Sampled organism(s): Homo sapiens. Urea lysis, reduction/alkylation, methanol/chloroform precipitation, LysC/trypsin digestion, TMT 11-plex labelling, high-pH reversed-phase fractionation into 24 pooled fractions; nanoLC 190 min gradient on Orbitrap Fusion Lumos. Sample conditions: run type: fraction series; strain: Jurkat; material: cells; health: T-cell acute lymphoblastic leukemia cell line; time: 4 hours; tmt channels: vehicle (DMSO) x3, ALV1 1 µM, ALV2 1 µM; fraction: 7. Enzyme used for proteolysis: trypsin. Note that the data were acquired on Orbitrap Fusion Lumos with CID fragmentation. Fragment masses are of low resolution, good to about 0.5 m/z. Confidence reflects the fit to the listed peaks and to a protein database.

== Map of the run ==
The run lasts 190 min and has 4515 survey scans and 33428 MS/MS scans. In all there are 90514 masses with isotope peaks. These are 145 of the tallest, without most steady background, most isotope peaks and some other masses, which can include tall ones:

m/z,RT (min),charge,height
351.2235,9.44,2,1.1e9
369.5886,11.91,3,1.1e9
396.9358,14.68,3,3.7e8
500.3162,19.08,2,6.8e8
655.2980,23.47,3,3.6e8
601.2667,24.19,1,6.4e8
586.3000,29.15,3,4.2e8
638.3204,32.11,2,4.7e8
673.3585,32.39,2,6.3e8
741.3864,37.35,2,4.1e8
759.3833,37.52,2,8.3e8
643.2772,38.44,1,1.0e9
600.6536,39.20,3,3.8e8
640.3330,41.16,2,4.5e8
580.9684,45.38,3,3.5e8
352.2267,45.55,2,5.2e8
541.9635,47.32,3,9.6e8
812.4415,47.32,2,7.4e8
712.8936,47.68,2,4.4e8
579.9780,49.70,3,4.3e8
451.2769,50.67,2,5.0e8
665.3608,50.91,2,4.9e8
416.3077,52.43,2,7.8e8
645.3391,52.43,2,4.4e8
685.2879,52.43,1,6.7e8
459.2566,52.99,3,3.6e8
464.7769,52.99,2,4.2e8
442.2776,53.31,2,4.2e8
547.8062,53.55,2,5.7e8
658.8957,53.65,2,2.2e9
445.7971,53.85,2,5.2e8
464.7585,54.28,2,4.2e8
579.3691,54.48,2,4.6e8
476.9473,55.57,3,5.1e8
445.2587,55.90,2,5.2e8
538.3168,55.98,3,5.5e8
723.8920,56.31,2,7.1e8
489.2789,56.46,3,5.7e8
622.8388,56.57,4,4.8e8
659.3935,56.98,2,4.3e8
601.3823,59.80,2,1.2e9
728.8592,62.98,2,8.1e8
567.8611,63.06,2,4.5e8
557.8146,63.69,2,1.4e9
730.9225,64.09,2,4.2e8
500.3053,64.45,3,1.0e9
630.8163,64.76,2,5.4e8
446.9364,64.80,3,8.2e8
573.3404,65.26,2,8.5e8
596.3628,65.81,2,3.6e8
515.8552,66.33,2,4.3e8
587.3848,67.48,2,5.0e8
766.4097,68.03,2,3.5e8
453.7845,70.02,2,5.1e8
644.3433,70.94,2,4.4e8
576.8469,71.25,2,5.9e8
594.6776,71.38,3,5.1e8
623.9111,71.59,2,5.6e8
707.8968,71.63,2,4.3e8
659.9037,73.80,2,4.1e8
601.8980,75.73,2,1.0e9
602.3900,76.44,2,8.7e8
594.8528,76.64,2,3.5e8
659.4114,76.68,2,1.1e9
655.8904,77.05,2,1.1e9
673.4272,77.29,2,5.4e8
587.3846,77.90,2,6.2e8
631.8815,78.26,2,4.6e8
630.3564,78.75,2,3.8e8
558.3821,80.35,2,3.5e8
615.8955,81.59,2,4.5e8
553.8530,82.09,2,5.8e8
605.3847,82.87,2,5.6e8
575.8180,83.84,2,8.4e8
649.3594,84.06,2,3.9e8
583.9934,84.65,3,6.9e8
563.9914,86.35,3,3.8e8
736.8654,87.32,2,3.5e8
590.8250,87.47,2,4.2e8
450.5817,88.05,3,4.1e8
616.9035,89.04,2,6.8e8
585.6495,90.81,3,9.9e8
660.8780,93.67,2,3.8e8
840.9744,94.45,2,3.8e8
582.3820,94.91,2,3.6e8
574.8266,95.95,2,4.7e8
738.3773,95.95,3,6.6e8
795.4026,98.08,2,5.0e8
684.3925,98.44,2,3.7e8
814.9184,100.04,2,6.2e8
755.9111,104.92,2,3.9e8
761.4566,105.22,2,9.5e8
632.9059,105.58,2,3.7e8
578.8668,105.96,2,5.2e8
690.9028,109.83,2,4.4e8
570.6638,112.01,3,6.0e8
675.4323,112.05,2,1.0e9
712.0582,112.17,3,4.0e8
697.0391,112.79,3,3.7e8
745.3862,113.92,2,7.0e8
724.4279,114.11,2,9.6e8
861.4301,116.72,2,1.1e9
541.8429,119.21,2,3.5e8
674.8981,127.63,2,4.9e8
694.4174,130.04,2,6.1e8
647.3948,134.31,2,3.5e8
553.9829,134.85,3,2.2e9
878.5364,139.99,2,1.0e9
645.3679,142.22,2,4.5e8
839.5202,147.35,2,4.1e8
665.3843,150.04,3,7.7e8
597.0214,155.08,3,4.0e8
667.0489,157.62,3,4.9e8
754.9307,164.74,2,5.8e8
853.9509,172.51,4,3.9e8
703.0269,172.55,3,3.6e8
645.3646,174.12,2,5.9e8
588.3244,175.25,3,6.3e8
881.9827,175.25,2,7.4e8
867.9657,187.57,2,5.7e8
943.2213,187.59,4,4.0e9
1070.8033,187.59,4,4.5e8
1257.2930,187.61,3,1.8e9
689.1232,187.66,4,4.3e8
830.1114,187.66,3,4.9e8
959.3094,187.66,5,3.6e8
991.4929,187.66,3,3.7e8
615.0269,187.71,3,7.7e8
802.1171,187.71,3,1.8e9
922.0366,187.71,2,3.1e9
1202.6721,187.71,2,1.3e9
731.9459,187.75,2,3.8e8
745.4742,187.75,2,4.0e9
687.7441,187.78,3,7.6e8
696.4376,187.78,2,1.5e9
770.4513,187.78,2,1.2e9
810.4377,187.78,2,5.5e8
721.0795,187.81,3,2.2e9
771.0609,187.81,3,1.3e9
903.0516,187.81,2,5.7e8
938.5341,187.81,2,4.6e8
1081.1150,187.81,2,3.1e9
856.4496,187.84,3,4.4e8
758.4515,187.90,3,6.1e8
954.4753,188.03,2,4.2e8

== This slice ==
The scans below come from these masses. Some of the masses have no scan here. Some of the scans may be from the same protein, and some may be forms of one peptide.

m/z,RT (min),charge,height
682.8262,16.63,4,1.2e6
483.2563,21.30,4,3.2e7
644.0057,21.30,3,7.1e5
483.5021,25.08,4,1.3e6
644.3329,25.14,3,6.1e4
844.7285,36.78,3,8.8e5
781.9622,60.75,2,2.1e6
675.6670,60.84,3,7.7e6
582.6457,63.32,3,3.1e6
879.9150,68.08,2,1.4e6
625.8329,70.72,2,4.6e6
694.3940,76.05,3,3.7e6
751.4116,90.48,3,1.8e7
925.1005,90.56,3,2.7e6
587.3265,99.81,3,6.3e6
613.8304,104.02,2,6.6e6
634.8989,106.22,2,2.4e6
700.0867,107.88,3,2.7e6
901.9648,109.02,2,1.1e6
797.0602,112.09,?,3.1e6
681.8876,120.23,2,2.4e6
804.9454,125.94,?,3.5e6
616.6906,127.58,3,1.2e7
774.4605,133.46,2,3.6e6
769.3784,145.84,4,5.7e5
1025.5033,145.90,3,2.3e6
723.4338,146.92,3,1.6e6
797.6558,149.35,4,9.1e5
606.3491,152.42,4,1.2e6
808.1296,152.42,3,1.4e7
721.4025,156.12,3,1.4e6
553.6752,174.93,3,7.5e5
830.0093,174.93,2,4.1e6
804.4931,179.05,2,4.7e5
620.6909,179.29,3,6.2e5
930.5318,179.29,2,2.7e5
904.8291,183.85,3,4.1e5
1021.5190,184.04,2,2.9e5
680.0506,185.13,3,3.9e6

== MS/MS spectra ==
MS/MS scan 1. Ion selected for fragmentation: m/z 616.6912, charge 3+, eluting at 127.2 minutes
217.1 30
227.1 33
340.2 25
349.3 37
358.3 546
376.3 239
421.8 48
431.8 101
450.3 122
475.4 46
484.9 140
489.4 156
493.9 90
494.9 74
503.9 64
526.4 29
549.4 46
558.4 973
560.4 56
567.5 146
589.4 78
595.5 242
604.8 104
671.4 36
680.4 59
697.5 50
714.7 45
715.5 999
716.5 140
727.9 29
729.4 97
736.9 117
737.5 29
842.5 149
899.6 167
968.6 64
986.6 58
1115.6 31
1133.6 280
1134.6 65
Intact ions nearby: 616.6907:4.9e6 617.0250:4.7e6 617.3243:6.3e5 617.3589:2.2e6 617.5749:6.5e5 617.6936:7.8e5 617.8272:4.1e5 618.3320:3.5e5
Annotated peaks:
376.3: y1 +K[+229.1629]
489.4: y2 +L
715.5: y4 +PE
431.8: y5^2+ +M[+15.9949]
475.4: y6^2+ +S
503.9: y7^2+ +G
560.4: y8^2+ +L
729.4: b5
842.5: b6 +L
421.8: b6^2+
899.6: b7 +G
450.3: b7^2+
986.6: b8 +S
493.9: b8^2+
1133.6: b9 +M[+15.9949]
567.5: b9^2+
680.4: b11^2+ +PE
736.9: b12^2+ +L
697.5: y4-H2O
968.6: b8-H2O
484.9: b8-H2O^2+
1115.6: b9-H2O
558.4: b9-H2O^2+
671.4: b11-H2O^2+
727.9: b12-H2O^2+
358.3: y4^2+ or y1-H2O
716.5: y4 M+1
1134.6: b9 M+1
Plausible peptides:
1. [+229.1629]-VIASELGSM[+15.9949]PELK[+229.1629]: confident
From: Leucine--tRNA ligase, cytoplasmic (LARS1, Q9P2J5)

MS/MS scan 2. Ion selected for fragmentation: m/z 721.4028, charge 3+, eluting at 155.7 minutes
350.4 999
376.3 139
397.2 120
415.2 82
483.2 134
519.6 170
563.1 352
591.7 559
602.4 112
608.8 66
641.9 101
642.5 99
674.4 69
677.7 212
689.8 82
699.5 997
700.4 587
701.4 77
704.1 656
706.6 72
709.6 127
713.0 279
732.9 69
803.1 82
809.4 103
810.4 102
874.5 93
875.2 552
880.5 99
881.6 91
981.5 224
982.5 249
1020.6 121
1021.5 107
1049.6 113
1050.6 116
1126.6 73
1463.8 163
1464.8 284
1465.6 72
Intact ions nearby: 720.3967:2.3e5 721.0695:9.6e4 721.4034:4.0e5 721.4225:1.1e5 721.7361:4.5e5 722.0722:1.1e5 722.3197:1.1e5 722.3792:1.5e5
Annotated peaks:
376.3: y1 +K[+229.1629]
602.4: y3 +PE
699.5: y4 +P
350.4: y4^2+
591.7: y10^2+
641.9: y11^2+ +T
677.7: y12^2+ +A
713.0: y13^2+ +A
874.5: y16^2+ +PIL
415.2: b4
809.4: b8
880.5: b9 +A
981.5: b10 +T
1463.8: b16
704.1: y13-H2O^2+
397.2: b4-H2O
519.6: y8^2+ or b11^2+
563.1: y9^2+ or b12^2+
1020.6: y8-NH3 or b11-H2O
700.4: y4 M+1
Plausible peptides:
1. [+42.0106]-AATEPILAATGSPAAVPPEK[+229.1629]: confident
From: SCAN domain-containing protein 1 (SCAND1, P57086)

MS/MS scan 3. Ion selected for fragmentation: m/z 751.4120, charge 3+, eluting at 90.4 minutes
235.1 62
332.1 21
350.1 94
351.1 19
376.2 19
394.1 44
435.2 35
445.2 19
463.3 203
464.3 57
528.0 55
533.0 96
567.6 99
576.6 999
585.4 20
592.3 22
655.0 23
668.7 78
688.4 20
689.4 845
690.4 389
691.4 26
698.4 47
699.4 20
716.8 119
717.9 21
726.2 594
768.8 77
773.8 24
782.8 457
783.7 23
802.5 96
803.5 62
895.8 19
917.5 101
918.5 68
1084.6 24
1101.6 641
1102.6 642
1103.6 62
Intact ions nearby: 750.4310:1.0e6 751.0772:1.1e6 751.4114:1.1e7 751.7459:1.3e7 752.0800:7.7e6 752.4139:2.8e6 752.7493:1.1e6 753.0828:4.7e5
Annotated peaks:
376.2: y1 +K[+229.1629]
463.3: y2 +S
592.3: y3 +E
689.4: y4 +P
802.5: y5 +I
917.5: y6 +D
528.0: y7^2+ +H
576.6: y8^2+ +P
585.4: b3 +[+229.1629]-EIL
698.4: b4 +L
350.1: b4^2+
1101.6: b8
726.2: b11^2+ +PHD
782.8: b12^2+ +I
1084.6: b8-NH3
716.8: b11-H2O^2+
464.3: y2 M+1
690.4: y4 M+1
699.4: b4 M+1
803.5: y5 M+1
918.5: y6 M+1
Plausible peptides:
1. [+229.1629]-EILLSNSDPHDIPESK[+229.1629]: confident
From: A-kinase anchor protein 9 (AKAP9, Q99996)

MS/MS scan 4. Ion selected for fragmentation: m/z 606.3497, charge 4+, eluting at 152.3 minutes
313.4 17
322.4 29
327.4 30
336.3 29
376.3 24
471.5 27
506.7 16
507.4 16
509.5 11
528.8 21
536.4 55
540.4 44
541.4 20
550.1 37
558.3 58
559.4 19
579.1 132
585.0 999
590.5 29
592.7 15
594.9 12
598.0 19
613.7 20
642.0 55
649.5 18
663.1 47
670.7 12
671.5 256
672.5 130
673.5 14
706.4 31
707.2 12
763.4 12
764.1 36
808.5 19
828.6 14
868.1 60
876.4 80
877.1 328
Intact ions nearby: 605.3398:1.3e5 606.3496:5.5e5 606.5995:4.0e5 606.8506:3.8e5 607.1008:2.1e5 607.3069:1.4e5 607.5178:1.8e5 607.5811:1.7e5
Annotated peaks:
376.3: y1 +K[+229.1629]
613.7: y9^2+
663.1: y10^2+ +V
876.4: y14^2+
585.0: y14^3+
671.5: b4
540.4: b3-H2O
590.5: b9-H2O^2+
579.1: y14-H2O^3+ or y14-NH3^3+
541.4: b3-H2O M+1
672.5: b4 M+1
Plausible peptides:
1. [+229.1629]-IQSIPENSVNVAIDHLSK[+229.1629]: confident
From: A-kinase anchor protein 9 (AKAP9, Q99996)

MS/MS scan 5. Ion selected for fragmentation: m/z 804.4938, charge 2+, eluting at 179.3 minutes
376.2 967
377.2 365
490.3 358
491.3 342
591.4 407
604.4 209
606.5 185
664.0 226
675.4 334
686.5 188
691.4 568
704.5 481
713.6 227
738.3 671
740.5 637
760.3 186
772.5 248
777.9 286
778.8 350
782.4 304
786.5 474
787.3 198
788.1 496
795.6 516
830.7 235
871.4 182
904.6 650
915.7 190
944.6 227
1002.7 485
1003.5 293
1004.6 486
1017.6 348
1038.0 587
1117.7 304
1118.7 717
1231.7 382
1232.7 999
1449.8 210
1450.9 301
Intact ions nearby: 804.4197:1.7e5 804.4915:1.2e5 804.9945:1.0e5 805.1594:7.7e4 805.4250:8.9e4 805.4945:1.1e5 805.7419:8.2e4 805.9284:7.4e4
Annotated peaks:
376.2: y1 +K[+229.1629]
491.3: y2 +D
604.4: y3 +I
675.4: y4 +A
904.6: y6 +TQ
1017.6: y7 +L
1118.7: y8 +T
1231.7: y9 +L
490.3: b2 +[+229.1629]-FL
591.4: b3 +T
704.5: b4 +L
1004.6: b7 +TQA
1117.7: b8 +I
1232.7: b9 +D
686.5: b4-H2O
915.7: b6-H2O
795.6: precursor-H2O^2+
Plausible peptides:
1. [+229.1629]-FLTLTQAIDK[+229.1629]: confident
From: Leucine--tRNA ligase, cytoplasmic (LARS1, Q9P2J5)

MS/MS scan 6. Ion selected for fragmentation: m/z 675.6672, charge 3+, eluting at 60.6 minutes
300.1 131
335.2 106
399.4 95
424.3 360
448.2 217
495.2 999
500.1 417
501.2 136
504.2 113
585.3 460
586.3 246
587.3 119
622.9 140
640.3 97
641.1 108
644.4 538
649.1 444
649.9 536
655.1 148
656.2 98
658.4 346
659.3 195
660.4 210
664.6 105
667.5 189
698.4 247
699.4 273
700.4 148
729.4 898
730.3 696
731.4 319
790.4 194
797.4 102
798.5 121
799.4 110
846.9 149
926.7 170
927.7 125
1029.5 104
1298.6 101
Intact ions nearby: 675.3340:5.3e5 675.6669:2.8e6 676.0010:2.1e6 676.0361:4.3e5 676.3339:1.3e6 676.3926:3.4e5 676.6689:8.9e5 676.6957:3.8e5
Annotated peaks:
335.2: y2 +C[+57.0215]R
448.2: y3 +L
585.3: y4 +H
698.4: y5 +L
797.4: y6 +V
399.4: y6^2+
649.1: y11^2+
790.4: y15^2+
504.2: b3 +[+229.1629]-GC[+57.0215]G
658.4: b5 +PG
729.4: b6 +A
664.6: b12^2+
798.5: a7
659.3: b5 M+1
Plausible peptides:
1. [+229.1629]-GC[+57.0215]GPGAPSDAEVLHLC[+57.0215]R: confident
From: 1-phosphatidylinositol 4,5-bisphosphate phosphodiesterase gamma-1 (PLCG1, P19174)

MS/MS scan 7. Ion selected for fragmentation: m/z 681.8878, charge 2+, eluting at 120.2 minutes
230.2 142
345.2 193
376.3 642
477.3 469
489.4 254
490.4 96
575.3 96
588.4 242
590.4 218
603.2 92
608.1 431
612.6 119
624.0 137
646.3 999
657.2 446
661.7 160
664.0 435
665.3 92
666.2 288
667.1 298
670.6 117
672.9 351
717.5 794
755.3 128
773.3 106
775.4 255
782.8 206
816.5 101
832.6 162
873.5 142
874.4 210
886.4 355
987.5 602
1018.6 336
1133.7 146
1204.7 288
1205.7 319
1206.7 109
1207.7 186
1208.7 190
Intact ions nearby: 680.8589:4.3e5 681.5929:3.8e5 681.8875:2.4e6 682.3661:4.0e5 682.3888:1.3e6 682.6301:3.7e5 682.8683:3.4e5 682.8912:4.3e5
Annotated peaks:
376.3: y1 +K[+229.1629]
489.4: y2 +L
588.4: y3 +V
717.5: y4 +E
832.6: y5 +D
1018.6: y6 +W
345.2: b1 +[+229.1629]-D
646.3: b3 +WD
775.4: b4 +E
874.4: b5 +V
987.5: b6 +L
672.9: precursor-H2O^2+
490.4: y2 M+1
Plausible peptides:
1. [+229.1629]-DWDEVLK[+229.1629]: confident
From: snRNA-activating protein complex subunit 1 (SNAPC1, Q16533)

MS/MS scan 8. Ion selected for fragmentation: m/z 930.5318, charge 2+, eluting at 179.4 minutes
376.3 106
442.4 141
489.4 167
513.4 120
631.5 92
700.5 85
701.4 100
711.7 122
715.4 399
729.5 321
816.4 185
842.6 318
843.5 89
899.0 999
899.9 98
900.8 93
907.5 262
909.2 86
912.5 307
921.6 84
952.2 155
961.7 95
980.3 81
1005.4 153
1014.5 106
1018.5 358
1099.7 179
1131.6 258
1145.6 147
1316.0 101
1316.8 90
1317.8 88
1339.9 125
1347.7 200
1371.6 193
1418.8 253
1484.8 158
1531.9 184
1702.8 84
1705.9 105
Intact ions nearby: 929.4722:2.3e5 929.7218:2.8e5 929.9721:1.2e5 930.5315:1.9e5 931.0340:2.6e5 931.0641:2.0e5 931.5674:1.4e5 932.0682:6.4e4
Relative to scan 1, this peptide measures about 12.00 Da heavier. Recurring here: scan 1's b5, b6, y1, y2 and y4. Shifted by that mass: that scan's b9 to 1145.6.
Annotated peaks:
376.3: y1 +K[+229.1629]
489.4: y2 +L
715.4: y4 +PE
961.7: y6 +S[+27.9949]M
1018.5: y7 +G
1131.6: y8 +L
1347.7: y10 +SE
1418.8: y11 +A
1531.9: y12 +I
442.4: b2 +[+229.1629]-VI
513.4: b3 +A
729.5: b5 +SE
842.6: b6 +L
1014.5: b8 +GS[+27.9949]
1145.6: b9 +M
1371.6: b11 +PE
1484.8: b12 +L
701.4: a5
921.6: precursor-H2O^2+
843.5: b6 M+1
Plausible peptides:
1. [+229.1629]-VIASELGS[+27.9949]MPELK[+229.1629]: probable
From: Leucine--tRNA ligase, cytoplasmic (LARS1, Q9P2J5)

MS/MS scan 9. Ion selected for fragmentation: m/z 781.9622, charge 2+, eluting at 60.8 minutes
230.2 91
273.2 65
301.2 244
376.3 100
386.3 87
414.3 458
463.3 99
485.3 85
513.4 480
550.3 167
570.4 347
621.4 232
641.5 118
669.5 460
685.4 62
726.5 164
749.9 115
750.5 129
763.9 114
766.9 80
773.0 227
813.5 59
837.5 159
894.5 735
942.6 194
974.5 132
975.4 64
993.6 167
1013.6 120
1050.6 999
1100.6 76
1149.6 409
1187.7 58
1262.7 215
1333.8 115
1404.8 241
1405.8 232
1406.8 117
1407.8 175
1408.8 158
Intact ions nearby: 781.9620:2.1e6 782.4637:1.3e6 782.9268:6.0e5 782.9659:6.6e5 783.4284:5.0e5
Annotated peaks:
376.3: y1 +K[+229.1629]
463.3: y2 +S
550.3: y3 +S
621.4: y4 +A
750.5: y5 +E
837.5: y6 +S
894.5: y7 +G
993.6: y8 +V
1050.6: y9 +G
1149.6: y10 +V
1262.7: y11 +L
301.2: b1 +[+229.1629]-A
414.3: b2 +L
513.4: b3 +V
570.4: b4 +G
669.5: b5 +V
726.5: b6 +G
813.5: b7 +S
942.6: b8 +E
1013.6: b9 +A
1100.6: b10 +S
1187.7: b11 +S
273.2: a1
386.3: a2
485.3: a3
641.5: a5
773.0: precursor-H2O^2+
Plausible peptides:
1. [+229.1629]-ALVGVGSEASSK[+229.1629]: confident
From: Cleavage and polyadenylation specificity factor subunit 6 (CPSF6, Q16630)

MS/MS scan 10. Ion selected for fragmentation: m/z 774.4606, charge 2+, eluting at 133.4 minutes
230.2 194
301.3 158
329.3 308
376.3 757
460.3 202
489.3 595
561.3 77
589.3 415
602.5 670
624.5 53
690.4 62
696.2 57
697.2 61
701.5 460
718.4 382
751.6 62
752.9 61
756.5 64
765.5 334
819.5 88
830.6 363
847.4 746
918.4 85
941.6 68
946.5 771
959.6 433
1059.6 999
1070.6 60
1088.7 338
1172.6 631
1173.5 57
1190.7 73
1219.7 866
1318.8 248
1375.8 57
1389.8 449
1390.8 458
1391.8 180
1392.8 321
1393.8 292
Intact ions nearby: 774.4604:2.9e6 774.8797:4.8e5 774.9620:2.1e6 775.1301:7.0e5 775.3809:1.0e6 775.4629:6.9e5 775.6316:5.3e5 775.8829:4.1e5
Annotated peaks:
376.3: y1 +K[+229.1629]
489.3: y2 +I
602.5: y3 +L
701.5: y4 +V
830.6: y5 +E
959.6: y6 +E
1088.7: y7 +E
1219.7: y8 +M
329.3: b1 +[+229.1629]-V
460.3: b2 +M
589.3: b3 +E
718.4: b4 +E
847.4: b5 +E
946.5: b6 +V
1059.6: b7 +L
1172.6: b8 +I
941.6: y6-H2O
1070.6: y7-H2O
301.3: a1
561.3: a3
690.4: a4
819.5: a5
918.4: a6
765.5: precursor-H2O^2+
1173.5: b8 M+1
Plausible peptides:
1. [+229.1629]-VMEEEVLIK[+229.1629]: confident
From: ATR-interacting protein (ATRIP, Q8WXE1)

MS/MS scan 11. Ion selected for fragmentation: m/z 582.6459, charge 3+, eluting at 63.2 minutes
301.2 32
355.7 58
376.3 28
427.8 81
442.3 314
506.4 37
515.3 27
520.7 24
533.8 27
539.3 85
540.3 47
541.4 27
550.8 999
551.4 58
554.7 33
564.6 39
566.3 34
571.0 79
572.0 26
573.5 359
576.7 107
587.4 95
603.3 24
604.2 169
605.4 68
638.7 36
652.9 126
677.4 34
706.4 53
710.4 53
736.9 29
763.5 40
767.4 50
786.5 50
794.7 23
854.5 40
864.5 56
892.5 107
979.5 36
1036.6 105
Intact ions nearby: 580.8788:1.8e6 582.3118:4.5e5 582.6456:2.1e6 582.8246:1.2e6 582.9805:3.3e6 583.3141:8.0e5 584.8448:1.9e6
Annotated peaks:
442.3: y4
573.5: y5 +M
710.4: y6 +H
355.7: y6^2+
767.4: y7 +G
854.5: y8 +S
427.8: y8^2+
520.7: y10^2+ +GE
677.4: y13^2+ +LVT
506.4: b2 +[+229.1629]-YL
706.4: b4 +VT
763.5: b5 +G
892.5: b6 +E
979.5: b7 +S
1036.6: b8 +G
652.9: b10^2+ +HM
736.9: b12^2+ +PA
786.5: b13^2+ +V
587.4: b3-H2O or b9^2+
576.7: precursor-H2O^3+
Plausible peptides:
1. [+229.1629]-YLVTGESGHMPAVR: confident
From: Mitogen-activated protein kinase-binding protein 1 (MAPKBP1, O60336)

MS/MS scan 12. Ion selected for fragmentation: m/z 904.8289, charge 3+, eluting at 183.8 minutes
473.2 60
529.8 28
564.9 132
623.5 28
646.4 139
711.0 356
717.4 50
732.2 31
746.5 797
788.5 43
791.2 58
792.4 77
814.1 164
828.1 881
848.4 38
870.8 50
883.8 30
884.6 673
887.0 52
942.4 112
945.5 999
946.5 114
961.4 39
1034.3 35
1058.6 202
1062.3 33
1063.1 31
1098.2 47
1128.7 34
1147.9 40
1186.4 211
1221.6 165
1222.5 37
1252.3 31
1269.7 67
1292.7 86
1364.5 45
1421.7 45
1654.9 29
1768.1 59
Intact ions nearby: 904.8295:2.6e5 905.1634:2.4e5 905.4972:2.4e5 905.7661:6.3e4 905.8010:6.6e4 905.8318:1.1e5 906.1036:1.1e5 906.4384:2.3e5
Annotated peaks:
646.4: y5
717.4: y6 +A
848.4: y7 +M
945.5: y8 +P
473.2: y8^2+
1058.6: y9 +L
529.8: y9^2+
1221.6: y10 +Y
1292.7: y11 +A
1421.7: y12 +E
1128.7: b6
564.9: b6^2+
711.0: b8^2+ +YE
746.5: b9^2+ +A
1654.9: b10 +Y
828.1: b10^2+
1768.1: b11 +L
884.6: b11^2+
1034.3: b14^2+ +PMA
1269.7: b18^2+
946.5: y8 M+1
1222.5: y10 M+1
Plausible peptides:
1. [+229.1629]-K[+229.1629]VISLEYEAYLPMAENEVR: confident
From: Molybdopterin synthase catalytic subunit (MOCS2, O96007)

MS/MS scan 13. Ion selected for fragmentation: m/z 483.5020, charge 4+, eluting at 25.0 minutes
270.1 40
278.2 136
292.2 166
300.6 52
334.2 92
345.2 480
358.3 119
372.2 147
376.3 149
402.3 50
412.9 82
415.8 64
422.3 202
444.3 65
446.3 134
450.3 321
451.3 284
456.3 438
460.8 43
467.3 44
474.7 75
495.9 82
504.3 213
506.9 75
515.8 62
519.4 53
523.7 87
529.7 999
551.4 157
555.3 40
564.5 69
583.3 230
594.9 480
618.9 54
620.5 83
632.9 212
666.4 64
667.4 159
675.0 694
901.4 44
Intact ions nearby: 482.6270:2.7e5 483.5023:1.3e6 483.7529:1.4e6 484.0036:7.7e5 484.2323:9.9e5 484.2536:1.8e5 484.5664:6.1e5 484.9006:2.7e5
Annotated peaks:
376.3: y1 +K[+229.1629]
504.3: y2 +Q
667.4: y3 +Y
334.2: y3^2+
901.4: y5 +PH
551.4: y7^2+ +SL
594.9: y8^2+ +S
675.0: y9^2+ +C[+57.0215]
495.9: y10^3+ +H
529.7: y11^3+ +T
345.2: b1 +[+229.1629]-N[+0.9840]
446.3: b2 +T
583.3: b3 +H
292.2: b3^2+
372.2: b4^2+ +C[+57.0215]
415.8: b5^2+ +S
515.8: b7^2+ +SL
564.5: b8^2+ +P
632.9: b9^2+ +H
422.3: b9^3+
358.3: y1-H2O
506.9: b7-H2O^2+
450.3: y9^3+ or b6-H2O^2+
Plausible peptides:
1. [+229.1629]-N[+0.9840]THC[+57.0215]SSLPHYQK[+229.1629]: confident
From: Matrin-3 (MATR3, P43243)

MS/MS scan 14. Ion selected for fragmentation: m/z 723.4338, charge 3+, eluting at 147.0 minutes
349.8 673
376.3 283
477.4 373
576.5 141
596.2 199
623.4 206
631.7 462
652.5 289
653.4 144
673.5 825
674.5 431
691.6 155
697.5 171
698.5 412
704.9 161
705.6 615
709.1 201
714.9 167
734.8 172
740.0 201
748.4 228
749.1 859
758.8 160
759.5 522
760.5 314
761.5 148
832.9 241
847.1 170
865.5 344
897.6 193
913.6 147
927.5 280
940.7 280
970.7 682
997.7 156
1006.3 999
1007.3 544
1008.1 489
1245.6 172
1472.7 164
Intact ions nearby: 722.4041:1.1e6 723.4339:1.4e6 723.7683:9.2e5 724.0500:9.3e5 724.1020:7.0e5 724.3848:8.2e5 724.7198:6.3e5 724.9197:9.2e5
Annotated peaks:
376.3: y1 +K[+229.1629]
477.4: y2 +T
576.5: y3 +V
673.5: y4 +P
760.5: y5 +S
758.8: y12^2+
652.5: b4
596.2: b9^2+
631.7: b10^2+ +A
704.9: b11^2+ +F
748.4: b12^2+ +S
653.4: b4 M+1
674.5: y4 M+1
761.5: y5 M+1
Plausible peptides:
1. [+229.1629]-PLPDRPTLAAFSPVTK[+229.1629]: confident
From: Mitogen-activated protein kinase-binding protein 1 (MAPKBP1, O60336)

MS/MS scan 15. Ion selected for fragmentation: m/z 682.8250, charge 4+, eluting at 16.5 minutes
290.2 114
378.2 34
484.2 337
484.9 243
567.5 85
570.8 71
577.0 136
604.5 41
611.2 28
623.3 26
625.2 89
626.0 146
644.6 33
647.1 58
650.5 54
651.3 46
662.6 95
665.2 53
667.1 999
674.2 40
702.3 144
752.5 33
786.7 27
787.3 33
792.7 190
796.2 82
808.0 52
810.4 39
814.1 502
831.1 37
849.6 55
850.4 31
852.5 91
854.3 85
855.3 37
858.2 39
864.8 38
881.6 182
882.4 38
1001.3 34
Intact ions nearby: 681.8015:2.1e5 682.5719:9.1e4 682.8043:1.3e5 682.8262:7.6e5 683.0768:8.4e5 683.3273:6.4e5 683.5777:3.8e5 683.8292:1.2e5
Annotated peaks:
290.2: y2 +DR
625.2: y5 +YGD
854.3: y8 +GGN[+0.9840]
1001.3: y9 +M[+15.9949]
881.6: y19^2+
378.2: b3^2+ +[+229.1629]-APK[+229.1629]
852.5: b4 +P
484.2: b5^2+ +D
647.1: b10^2+
752.5: b13^2+ +PGG
796.2: b14^2+ +S
577.0: b15^3+ +H
626.0: b16^3+ +M[+15.9949]
702.3: b19^3+ +GGN[+0.9840]
814.1: b22^3+ +YGD
855.3: y8 M+1
Plausible peptides:
1. [+229.1629]-APK[+229.1629]PDGPGGGPGGSHM[+15.9949]GGN[+0.9840]YGDDR: probable
From: RNA-binding protein FUS (FUS, P35637)

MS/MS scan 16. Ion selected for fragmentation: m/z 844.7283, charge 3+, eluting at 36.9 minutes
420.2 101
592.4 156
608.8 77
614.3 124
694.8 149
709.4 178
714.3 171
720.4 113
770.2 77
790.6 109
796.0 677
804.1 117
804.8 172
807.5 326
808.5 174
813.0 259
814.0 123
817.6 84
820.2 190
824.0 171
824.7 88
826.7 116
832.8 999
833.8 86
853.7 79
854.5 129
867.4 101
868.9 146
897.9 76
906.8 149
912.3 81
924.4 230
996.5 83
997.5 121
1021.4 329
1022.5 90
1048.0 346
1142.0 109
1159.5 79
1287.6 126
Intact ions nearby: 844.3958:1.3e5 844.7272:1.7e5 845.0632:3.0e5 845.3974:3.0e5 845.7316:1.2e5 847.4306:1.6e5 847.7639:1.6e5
Annotated peaks:
592.4: y3 +TDK[+229.1629]
720.4: y4 +Q
807.5: y5 +S
770.2: b12^2+
868.9: y14-H2O^2+
853.7: b14-H2O^2+
906.8: b15^2+ or y6
808.5: y5 M+1
Plausible peptides:
1. [+229.1629]-M[+15.9949]LAESDESGDEESVSQTDK[+229.1629] with an M+1 precursor: probable
From: Oxysterol-binding protein 1 (OSBP, P22059)

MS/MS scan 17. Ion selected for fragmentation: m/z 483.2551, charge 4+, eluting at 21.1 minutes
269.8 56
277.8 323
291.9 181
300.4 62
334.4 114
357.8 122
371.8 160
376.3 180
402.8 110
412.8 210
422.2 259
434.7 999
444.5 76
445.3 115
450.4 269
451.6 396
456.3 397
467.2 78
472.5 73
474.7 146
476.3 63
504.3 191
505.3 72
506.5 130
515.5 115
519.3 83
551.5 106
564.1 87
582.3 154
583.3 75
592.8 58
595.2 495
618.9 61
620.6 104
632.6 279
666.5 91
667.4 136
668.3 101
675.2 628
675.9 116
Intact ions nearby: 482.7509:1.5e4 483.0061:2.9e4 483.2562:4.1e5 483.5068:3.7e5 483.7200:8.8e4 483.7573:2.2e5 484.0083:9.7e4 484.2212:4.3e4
Compared with scan 13, the neutral mass is about 0.99 Da lighter. Recurring here: that scan's b9^2+, y1, y2, y3, y3^2+, y7^2+, y8^2+ and y9^2+.
Annotated peaks:
376.3: y1 +K[+229.1629]
504.3: y2 +Q
667.4: y3 +Y
334.4: y3^2+
402.8: y4^2+ +H
551.5: y7^2+ +SLP
595.2: y8^2+ +S
675.2: y9^2+ +C[+57.0215]
445.3: b2 +[+229.1629]-NT
582.3: b3 +H
291.9: b3^2+
371.8: b4^2+ +C[+57.0215]
515.5: b7^2+ +SSL
564.1: b8^2+ +P
632.6: b9^2+ +H
505.3: y2 M+1
583.3: b3 M+1
Plausible peptides:
1. [+229.1629]-NTHC[+57.0215]SSLPHYQK[+229.1629]: confident
From: Matrin-3 (MATR3, P43243)

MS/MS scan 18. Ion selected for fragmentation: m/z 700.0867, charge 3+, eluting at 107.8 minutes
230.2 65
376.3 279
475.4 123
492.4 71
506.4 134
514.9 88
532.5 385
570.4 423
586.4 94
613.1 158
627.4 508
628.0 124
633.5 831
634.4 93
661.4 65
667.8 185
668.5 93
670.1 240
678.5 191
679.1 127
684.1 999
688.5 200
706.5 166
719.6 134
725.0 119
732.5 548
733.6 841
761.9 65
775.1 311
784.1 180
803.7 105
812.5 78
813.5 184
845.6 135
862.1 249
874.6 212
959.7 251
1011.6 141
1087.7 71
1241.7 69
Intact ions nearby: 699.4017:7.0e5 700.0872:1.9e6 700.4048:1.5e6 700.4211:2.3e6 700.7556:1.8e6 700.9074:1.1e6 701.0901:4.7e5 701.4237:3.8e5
Annotated peaks:
376.3: y1 +K[+229.1629]
475.4: y2 +V
532.5: y3 +G
633.5: y4 +T
732.5: y5 +V
845.6: y6 +L
959.7: y7 +N
1087.7: y8 +Q
613.1: y9^2+ +H
492.4: b2 +[+229.1629]-VY
706.5: b4 +TI
874.6: b6 +PA
1011.6: b7 +H
506.4: b7^2+
570.4: b8^2+ +Q
627.4: b9^2+ +N
684.1: b10^2+ +L
733.6: b11^2+ +V
784.1: b12^2+ +T
812.5: b13^2+ +G
862.1: b14^2+ +V
775.1: b12-H2O^2+
678.5: a4
634.4: y4 M+1
Plausible peptides:
1. [+229.1629]-VYTIPAHQNLVTGVK[+229.1629]: confident
From: U4/U6 small nuclear ribonucleoprotein Prp4 (PRPF4, O43172)

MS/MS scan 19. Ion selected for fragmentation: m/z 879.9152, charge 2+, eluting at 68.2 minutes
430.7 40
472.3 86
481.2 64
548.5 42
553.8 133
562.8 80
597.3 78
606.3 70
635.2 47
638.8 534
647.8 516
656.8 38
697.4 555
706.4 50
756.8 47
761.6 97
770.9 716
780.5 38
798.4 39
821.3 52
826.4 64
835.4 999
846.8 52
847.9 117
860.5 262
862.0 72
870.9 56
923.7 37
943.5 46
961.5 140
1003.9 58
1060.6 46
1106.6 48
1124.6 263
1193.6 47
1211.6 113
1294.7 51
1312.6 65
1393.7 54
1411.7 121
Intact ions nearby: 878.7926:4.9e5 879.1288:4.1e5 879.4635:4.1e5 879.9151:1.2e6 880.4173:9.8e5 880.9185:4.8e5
Annotated peaks:
635.2: y6
798.4: y7 +Y
761.6: b4
860.5: b5 +V
961.5: b6 +T
481.2: b6^2+
1124.6: b7 +Y
562.8: b7^2+
1211.6: b8 +S
606.3: b8^2+
1312.6: b9 +T
1411.7: b10 +V
706.4: b10^2+
770.9: b11^2+ +E
835.4: b12^2+ +E
780.5: y7-H2O
943.5: b6-H2O
472.3: b6-H2O^2+
1106.6: b7-H2O
553.8: b7-H2O^2+
1193.6: b8-H2O
1294.7: b9-H2O
1393.7: b10-H2O
697.4: b10-H2O^2+
870.9: precursor-H2O^2+
Plausible peptides:
1. [+229.1629]-SHC[+57.0215]FVTYSTVEEA: confident
From: Apoptotic chromatin condensation inducer in the nucleus (ACIN1, Q9UKV3)

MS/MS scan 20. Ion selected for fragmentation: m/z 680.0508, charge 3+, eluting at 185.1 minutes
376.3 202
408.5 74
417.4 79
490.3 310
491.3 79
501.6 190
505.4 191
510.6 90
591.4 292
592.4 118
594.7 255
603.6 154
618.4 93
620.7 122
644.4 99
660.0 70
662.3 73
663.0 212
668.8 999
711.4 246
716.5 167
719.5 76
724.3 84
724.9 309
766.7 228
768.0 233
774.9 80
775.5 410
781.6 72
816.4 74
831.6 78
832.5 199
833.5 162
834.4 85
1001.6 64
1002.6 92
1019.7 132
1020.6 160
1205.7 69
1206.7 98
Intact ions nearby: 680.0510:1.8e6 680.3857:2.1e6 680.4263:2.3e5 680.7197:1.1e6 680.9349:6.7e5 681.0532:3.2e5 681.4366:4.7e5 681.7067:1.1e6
Annotated peaks:
376.3: y1 +K[+229.1629]
490.3: y2 +N
591.4: y3 +T
719.5: y4 +Q
833.5: y5 +N
417.4: y5^2+
662.3: y9^2+
716.5: b4
831.6: b5 +D
1205.7: b8 +STW
724.3: b10^2+ +NQ
774.9: b11^2+ +T
816.4: y5-NH3
1002.6: y6-NH3
510.6: b7^2+ or y6^2+
603.6: b8^2+ or b3
1019.7: b7 or y6
491.3: y2 M+1
592.4: y3 M+1
834.4: y5 M+1
Plausible peptides:
1. [+229.1629]-IIFIDSTWNQTNK[+229.1629]: confident
From: tRNA-uridine aminocarboxypropyltransferase 1 (DTWD1, Q8N5C7)

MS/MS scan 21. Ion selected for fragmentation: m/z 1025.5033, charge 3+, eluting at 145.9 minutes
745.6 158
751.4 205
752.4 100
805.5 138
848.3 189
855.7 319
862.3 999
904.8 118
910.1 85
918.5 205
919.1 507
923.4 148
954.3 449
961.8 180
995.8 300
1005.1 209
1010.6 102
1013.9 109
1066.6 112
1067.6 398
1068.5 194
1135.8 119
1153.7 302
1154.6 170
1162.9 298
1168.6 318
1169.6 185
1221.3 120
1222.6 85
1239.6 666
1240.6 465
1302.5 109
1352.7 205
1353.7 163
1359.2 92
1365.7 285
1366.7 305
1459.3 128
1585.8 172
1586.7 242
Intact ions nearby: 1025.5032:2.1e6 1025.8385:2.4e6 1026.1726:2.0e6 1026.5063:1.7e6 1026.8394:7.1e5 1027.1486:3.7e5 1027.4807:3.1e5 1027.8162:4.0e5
Annotated peaks:
751.4: y4
923.4: y6 +GD
1010.6: y7 +S
1067.6: y8 +G
1168.6: y9 +T
1239.6: y10 +A
1352.7: y11 +I
745.6: y12^2+ +H
855.7: y14^2+ +GY
961.8: y16^2+ +PN[+0.9840]
1135.8: y19^2+ +NFS
1302.5: y22^2+ +YGI
805.5: b5
1066.6: b7 +NF
1153.7: b8 +S
1365.7: b10 +PN[+0.9840]
1585.8: b12 +GY
862.3: b13^2+ +H
918.5: b14^2+ +I
954.3: b15^2+ +A
1162.9: b20^2+
1222.6: y10-NH3
752.4: y4 M+1
1068.5: y8 M+1
1154.6: b8 M+1
1169.6: y9 M+1
1240.6: y10 M+1
1353.7: y11 M+1
1366.7: b10 M+1
Plausible peptides:
1. [+229.1629]-EIYGINFSPN[+0.9840]GYHIATGSGDNTC[+57.0215]K[+229.1629]: probable
From: U4/U6 small nuclear ribonucleoprotein Prp4 (PRPF4, O43172)

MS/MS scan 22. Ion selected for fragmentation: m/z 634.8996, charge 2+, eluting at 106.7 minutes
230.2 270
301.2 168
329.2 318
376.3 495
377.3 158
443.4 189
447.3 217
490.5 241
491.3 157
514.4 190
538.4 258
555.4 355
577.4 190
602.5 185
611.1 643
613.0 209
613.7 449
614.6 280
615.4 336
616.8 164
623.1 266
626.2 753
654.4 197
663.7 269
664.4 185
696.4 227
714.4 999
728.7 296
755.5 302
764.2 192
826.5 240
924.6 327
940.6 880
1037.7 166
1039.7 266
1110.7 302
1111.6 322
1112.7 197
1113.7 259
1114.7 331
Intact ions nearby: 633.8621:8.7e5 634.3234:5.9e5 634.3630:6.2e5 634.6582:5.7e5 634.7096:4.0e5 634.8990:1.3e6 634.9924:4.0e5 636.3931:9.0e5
Annotated peaks:
555.4: y5
654.4: y6 +V
755.5: y7 +T
826.5: y8 +A
940.6: y9 +N
329.2: b1 +[+229.1629]-V
443.4: b2 +N
514.4: b3 +A
615.4: b4 +T
714.4: b5 +V
924.6: b7 +PL
1037.7: b8 +L
538.4: y5-NH3
696.4: b5-H2O
301.2: a1
626.2: precursor-H2O^2+
Plausible peptides:
1. [+229.1629]-VNATVPLLGR: confident
From: Mitogen-activated protein kinase-binding protein 1 (MAPKBP1, O60336)

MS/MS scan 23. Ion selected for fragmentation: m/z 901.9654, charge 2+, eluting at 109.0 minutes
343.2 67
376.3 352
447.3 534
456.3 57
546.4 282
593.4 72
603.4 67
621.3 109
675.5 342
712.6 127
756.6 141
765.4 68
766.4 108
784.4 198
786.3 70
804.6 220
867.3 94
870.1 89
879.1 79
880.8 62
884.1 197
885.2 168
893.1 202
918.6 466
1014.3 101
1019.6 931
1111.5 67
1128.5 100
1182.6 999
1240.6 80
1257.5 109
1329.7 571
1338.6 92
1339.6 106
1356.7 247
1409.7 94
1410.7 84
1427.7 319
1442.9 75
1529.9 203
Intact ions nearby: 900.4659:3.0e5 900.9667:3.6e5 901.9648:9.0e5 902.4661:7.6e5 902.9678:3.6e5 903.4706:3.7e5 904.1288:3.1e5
Annotated peaks:
376.3: y1 +K[+229.1629]
447.3: y2 +A
546.4: y3 +V
675.5: y4 +E
804.6: y5 +E
918.6: y6 +N
1019.6: y7 +T
1182.6: y8 +Y
1329.7: y9 +F
1442.9: y10 +L
1529.9: y11 +S
765.4: y11^2+
621.3: b5
784.4: b6 +Y
1128.5: b9 +TNE
1257.5: b10 +E
1356.7: b11 +V
1427.7: b12 +A
756.6: y11-H2O^2+
343.2: b3-H2O
456.3: b4-H2O
603.4: b5-H2O
766.4: b6-H2O
867.3: b7-H2O
1111.5: b9-NH3
1240.6: b10-NH3
1338.6: b11-H2O
1339.6: b11-NH3
1409.7: b12-H2O
593.4: a5
893.1: precursor-H2O^2+
1410.7: b12-H2O M+1
Plausible peptides:
1. LC[+57.0215]SLFYTNEEVAK[+229.1629]: confident
From: Matrin-3 (MATR3, P43243)

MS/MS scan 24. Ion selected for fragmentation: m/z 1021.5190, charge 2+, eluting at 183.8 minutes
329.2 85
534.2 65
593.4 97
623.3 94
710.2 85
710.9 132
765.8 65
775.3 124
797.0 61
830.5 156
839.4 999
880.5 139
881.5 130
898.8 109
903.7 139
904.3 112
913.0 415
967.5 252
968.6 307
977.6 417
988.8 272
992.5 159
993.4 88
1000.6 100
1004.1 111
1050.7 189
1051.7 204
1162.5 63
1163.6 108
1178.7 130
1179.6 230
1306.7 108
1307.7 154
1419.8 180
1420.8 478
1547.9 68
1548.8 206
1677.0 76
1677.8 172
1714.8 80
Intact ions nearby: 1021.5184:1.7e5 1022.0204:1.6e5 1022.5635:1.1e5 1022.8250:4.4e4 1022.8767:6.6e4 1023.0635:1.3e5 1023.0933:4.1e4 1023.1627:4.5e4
Annotated peaks:
623.3: y5
992.5: y8 +QQL
1162.5: y10 +GL
329.2: b1 +[+229.1629]-V
593.4: b3 +TY
880.5: b6 +GTE
1050.7: b8 +GL
1178.7: b9 +Q
1306.7: b10 +Q
1419.8: b11 +L
1547.9: b12 +Q
1677.0: b13 +E
993.4: y8 M+1
Plausible peptides:
1. [+229.1629]-VTYGTEGLQQLQEFEA: probable
From: A-kinase anchor protein 9 (AKAP9, Q99996)

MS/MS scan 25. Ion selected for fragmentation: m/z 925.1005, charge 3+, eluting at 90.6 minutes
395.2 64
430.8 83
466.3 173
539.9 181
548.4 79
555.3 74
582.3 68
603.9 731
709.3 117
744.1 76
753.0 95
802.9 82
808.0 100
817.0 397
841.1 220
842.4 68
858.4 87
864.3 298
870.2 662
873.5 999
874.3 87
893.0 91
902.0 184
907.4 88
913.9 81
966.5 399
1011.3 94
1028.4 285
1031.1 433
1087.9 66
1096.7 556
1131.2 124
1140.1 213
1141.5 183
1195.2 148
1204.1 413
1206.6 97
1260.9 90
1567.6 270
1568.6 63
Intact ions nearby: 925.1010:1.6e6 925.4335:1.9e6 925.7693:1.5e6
Annotated peaks:
582.3: y5
1028.4: y9
1141.5: y10 +I
1567.6: y14
555.3: b3 +[+229.1629]-HST
395.2: b5^2+ +PH
430.8: b6^2+ +A
466.3: b7^2+ +A
539.9: b8^2+ +F
1206.6: b9 +Q
603.9: b9^2+
709.3: b11^2+ +PN
753.0: b12^2+ +S
817.0: b13^2+ +Q
873.5: b14^2+ +I
902.0: b15^2+ +G
966.5: b16^2+ +E
1031.1: b17^2+ +E
1096.7: b18^2+ +M
1140.1: b19^2+ +S
1260.9: b21^2+ +QN
841.1: b21^3+
870.2: b22^3+ +S
1011.3: y9-NH3
744.1: b12-H2O^2+
808.0: b13-H2O^2+
893.0: b15-H2O^2+
1131.2: b19-H2O^2+
1195.2: b20-H2O^2+ or y22-H2O^2+
1204.1: y22^2+ or b20^2+
1568.6: y14 M+1
Plausible peptides:
1. [+229.1629]-HSTPHAAFQPNSQIGEEMSQNSF: confident
From: Apoptotic chromatin condensation inducer in the nucleus (ACIN1, Q9UKV3)

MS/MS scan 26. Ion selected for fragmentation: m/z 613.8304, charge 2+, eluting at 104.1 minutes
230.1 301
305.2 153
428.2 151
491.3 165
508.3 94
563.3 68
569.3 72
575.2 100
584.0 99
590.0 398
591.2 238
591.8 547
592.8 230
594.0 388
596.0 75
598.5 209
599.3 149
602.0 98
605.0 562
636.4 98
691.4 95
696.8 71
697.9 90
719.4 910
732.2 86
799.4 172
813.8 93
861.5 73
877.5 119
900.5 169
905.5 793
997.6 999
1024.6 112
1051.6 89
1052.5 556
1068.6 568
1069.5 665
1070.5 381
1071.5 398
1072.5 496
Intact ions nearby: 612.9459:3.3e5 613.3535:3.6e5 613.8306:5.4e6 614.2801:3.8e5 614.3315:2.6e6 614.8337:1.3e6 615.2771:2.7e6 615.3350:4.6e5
Annotated peaks:
508.3: y3 +WFR
636.4: y4 +Q
799.4: y5 +Y
900.5: y6 +T
428.2: b2 +[+229.1629]-PT
719.4: b4 +YQ
905.5: b5 +W
1052.5: b6 +F
305.2: y2-NH3
491.3: y3-NH3
563.3: a3
691.4: a4
877.5: a5
1024.6: a6
605.0: precursor-H2O^2+
Plausible peptides:
1. [+229.1629]-PTYQWFR: confident
From: Inactive tyrosine-protein kinase 7 (PTK7, Q13308)

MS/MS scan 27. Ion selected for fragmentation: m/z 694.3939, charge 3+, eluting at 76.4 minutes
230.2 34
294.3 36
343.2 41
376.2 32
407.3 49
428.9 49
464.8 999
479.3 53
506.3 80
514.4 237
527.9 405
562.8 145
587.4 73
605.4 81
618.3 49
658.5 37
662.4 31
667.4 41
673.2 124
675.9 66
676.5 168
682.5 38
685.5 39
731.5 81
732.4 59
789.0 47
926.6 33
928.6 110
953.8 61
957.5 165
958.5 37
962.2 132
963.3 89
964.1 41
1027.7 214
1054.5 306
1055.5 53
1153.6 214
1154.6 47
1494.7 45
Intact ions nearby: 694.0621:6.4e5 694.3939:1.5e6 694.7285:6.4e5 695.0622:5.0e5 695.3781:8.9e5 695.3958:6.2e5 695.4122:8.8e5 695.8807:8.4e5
Annotated peaks:
618.3: y5
731.5: y6 +I
957.5: y8 +PE
479.3: y8^2+
1054.5: y9 +P
527.9: y9^2+
1153.6: y10 +V
1494.7: y13 +PED
587.4: b1 +[+229.1629]-K[+229.1629]
294.3: b1^2+
343.2: b2^2+ +P
407.3: b3^2+ +E
928.6: b4 +D
464.8: b4^2+
1027.7: b5 +V
514.4: b5^2+
562.8: b6^2+ +P
675.9: b8^2+ +PE
789.0: b10^2+ +IL
958.5: y8 M+1
1055.5: y9 M+1
1154.6: y10 M+1
Plausible peptides:
1. [+229.1629]-K[+229.1629]PEDVPPEILSNER: confident
From: A-kinase anchor protein 9 (AKAP9, Q99996)

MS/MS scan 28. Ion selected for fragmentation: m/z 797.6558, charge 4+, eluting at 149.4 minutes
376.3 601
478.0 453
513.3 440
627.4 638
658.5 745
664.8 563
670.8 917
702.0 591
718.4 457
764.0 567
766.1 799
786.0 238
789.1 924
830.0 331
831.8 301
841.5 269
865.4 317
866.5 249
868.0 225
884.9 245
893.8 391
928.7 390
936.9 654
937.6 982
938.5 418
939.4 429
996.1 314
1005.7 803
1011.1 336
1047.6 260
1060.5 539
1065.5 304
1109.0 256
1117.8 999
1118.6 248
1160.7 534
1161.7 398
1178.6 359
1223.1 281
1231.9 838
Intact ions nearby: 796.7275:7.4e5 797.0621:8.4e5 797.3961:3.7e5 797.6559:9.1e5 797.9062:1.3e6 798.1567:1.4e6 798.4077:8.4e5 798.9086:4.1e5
Annotated peaks:
376.3: y1 +K[+229.1629]
513.3: y2 +H
627.4: y3 +N
841.5: y5 +DV
478.0: y6^2+ +I
764.0: y11^2+
893.8: y13^2+ +QM
936.9: y14^2+ +S
1005.7: y15^2+ +H
670.8: y15^3+
718.4: b4
865.4: b5 +F
1065.5: b7 +LS
1178.6: b8 +I
658.5: b9^2+ +H
702.0: b10^2+ +S
766.1: b11^2+ +Q
831.8: b12^2+ +M
939.4: b14^2+ +TN
1060.5: b16^2+ +LE
1117.8: b17^2+ +D
1231.9: b19^2+ +ID
1047.6: b7-H2O
884.9: y13-NH3^2+ or y13-H2O^2+
1109.0: b17-NH3^2+ or b17-H2O^2+
Plausible peptides:
1. [+229.1629]-EETEFLSIHSQMTNLEDIDVNHK[+229.1629]: confident
From: A-kinase anchor protein 9 (AKAP9, Q99996)

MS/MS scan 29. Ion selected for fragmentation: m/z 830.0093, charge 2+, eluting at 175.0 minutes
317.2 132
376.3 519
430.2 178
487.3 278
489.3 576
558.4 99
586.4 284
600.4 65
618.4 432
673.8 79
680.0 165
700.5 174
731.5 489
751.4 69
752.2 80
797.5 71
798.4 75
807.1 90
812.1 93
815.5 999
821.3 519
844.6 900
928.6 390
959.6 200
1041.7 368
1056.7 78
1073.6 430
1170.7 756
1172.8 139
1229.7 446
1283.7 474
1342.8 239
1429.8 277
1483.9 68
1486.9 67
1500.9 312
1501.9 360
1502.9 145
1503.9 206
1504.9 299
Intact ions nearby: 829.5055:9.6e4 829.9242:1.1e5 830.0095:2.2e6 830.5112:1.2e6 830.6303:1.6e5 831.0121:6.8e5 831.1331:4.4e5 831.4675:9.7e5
Annotated peaks:
376.3: y1 +K[+229.1629]
489.3: y2 +I
618.4: y3 +E
731.5: y4 +L
844.6: y5 +I
959.6: y6 +D
1073.6: y7 +N
1172.8: y8 +V
1229.7: y9 +G
1342.8: y10 +L
317.2: b1 +[+229.1629]-S
430.2: b2 +L
487.3: b3 +G
586.4: b4 +V
700.5: b5 +N
815.5: b6 +D
928.6: b7 +I
1041.7: b8 +L
1170.7: b9 +E
1283.7: b10 +I
600.4: y3-H2O
1056.7: y7-NH3
797.5: b6-H2O
798.4: b6-NH3
558.4: a4
821.3: precursor-H2O^2+
Plausible peptides:
1. [+229.1629]-SLGVNDILEIK[+229.1629]: confident
From: Cleavage and polyadenylation specificity factor subunit 6 (CPSF6, Q16630)

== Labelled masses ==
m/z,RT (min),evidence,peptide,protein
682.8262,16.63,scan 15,[+229.1629]-APK[+229.1629]PDGPGGGPGGSHM[+15.9949]GGN[+0.9840]YGDDR,FUS
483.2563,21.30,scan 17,[+229.1629]-NTHC[+57.0215]SSLPHYQK[+229.1629],MATR3
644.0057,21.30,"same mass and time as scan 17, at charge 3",[+229.1629]-NTHC[+57.0215]SSLPHYQK[+229.1629],MATR3
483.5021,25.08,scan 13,[+229.1629]-N[+0.9840]THC[+57.0215]SSLPHYQK[+229.1629],MATR3
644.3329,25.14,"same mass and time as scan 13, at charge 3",[+229.1629]-N[+0.9840]THC[+57.0215]SSLPHYQK[+229.1629],MATR3
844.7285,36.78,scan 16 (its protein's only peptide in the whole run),[+229.1629]-M[+15.9949]LAESDESGDEESVSQTDK[+229.1629] with an M+1 precursor,OSBP (rests on one peptide)
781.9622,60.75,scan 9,[+229.1629]-ALVGVGSEASSK[+229.1629],CPSF6
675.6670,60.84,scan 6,[+229.1629]-GC[+57.0215]GPGAPSDAEVLHLC[+57.0215]R,PLCG1
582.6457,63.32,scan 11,[+229.1629]-YLVTGESGHMPAVR,MAPKBP1
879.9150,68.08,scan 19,[+229.1629]-SHC[+57.0215]FVTYSTVEEA,ACIN1
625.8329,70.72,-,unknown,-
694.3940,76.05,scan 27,[+229.1629]-K[+229.1629]PEDVPPEILSNER,AKAP9
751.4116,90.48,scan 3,[+229.1629]-EILLSNSDPHDIPESK[+229.1629],AKAP9
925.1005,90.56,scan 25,[+229.1629]-HSTPHAAFQPNSQIGEEMSQNSF,ACIN1
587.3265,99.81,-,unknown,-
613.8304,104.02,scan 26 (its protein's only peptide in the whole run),[+229.1629]-PTYQWFR,PTK7 (rests on one peptide)
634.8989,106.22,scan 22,[+229.1629]-VNATVPLLGR,MAPKBP1
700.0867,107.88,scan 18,[+229.1629]-VYTIPAHQNLVTGVK[+229.1629],PRPF4
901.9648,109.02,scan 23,LC[+57.0215]SLFYTNEEVAK[+229.1629],MATR3
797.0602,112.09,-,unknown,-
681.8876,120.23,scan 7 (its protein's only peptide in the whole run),[+229.1629]-DWDEVLK[+229.1629],SNAPC1 (rests on one peptide)
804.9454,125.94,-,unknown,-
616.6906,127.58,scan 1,[+229.1629]-VIASELGSM[+15.9949]PELK[+229.1629],LARS1
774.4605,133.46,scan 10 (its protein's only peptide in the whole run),[+229.1629]-VMEEEVLIK[+229.1629],ATRIP (rests on one peptide)
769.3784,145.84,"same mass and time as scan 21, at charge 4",[+229.1629]-EIYGINFSPN[+0.9840]GYHIATGSGDNTC[+57.0215]K[+229.1629],PRPF4
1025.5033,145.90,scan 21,[+229.1629]-EIYGINFSPN[+0.9840]GYHIATGSGDNTC[+57.0215]K[+229.1629],PRPF4
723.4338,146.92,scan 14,[+229.1629]-PLPDRPTLAAFSPVTK[+229.1629],MAPKBP1
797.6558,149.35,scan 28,[+229.1629]-EETEFLSIHSQMTNLEDIDVNHK[+229.1629],AKAP9
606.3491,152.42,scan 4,[+229.1629]-IQSIPENSVNVAIDHLSK[+229.1629],AKAP9
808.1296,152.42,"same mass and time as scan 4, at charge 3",[+229.1629]-IQSIPENSVNVAIDHLSK[+229.1629],AKAP9
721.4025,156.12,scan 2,[+42.0106]-AATEPILAATGSPAAVPPEK[+229.1629],SCAND1
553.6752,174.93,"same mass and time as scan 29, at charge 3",[+229.1629]-SLGVNDILEIK[+229.1629],CPSF6
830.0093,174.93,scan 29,[+229.1629]-SLGVNDILEIK[+229.1629],CPSF6
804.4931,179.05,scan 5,[+229.1629]-FLTLTQAIDK[+229.1629],LARS1
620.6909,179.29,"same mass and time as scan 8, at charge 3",[+229.1629]-VIASELGS[+27.9949]MPELK[+229.1629],LARS1
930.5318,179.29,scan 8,[+229.1629]-VIASELGS[+27.9949]MPELK[+229.1629],LARS1
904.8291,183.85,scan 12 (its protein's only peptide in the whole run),[+229.1629]-K[+229.1629]VISLEYEAYLPMAENEVR,MOCS2 (rests on one peptide)
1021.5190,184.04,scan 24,[+229.1629]-VTYGTEGLQQLQEFEA,AKAP9
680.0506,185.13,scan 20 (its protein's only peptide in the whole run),[+229.1629]-IIFIDSTWNQTNK[+229.1629],DTWD1 (rests on one peptide)

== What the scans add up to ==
- Scans 1, 5 and 8: 2 peptides of Leucine--tRNA ligase, cytoplasmic (LARS1, Q9P2J5). These scans cover residues 724-733 and 971-983 of its 1176 residues.
- Scans 3, 4, 24, 27 and 28: 5 peptides of A-kinase anchor protein 9 (AKAP9, Q99996). These scans cover residues 183-198, 1300-1322, 1527-1542, 1708-1721 and 2443-2460 of its 3907 residues.
- Scans 9 and 29: 2 peptides of Cleavage and polyadenylation specificity factor subunit 6 (CPSF6, Q16630). These scans cover residues 103-113 and 127-138 of its 551 residues.
- Scans 11, 14 and 22: 3 peptides of Mitogen-activated protein kinase-binding protein 1 (MAPKBP1, O60336). These scans cover residues 104-117, 213-222 and 1303-1318 of its 1514 residues.
- Scans 13, 17 and 23: 2 peptides of Matrin-3 (MATR3, P43243). These scans cover residues 805-829 of its 847 residues.
- Scans 18 and 21: 2 peptides of U4/U6 small nuclear ribonucleoprotein Prp4 (PRPF4, O43172). These scans cover residues 409-432 and 442-456 of its 522 residues.
- Scans 19 and 25: 2 peptides of Apoptotic chromatin condensation inducer in the nucleus (ACIN1, Q9UKV3). These scans cover residues 114-136 and 1050-1062 of its 1341 residues.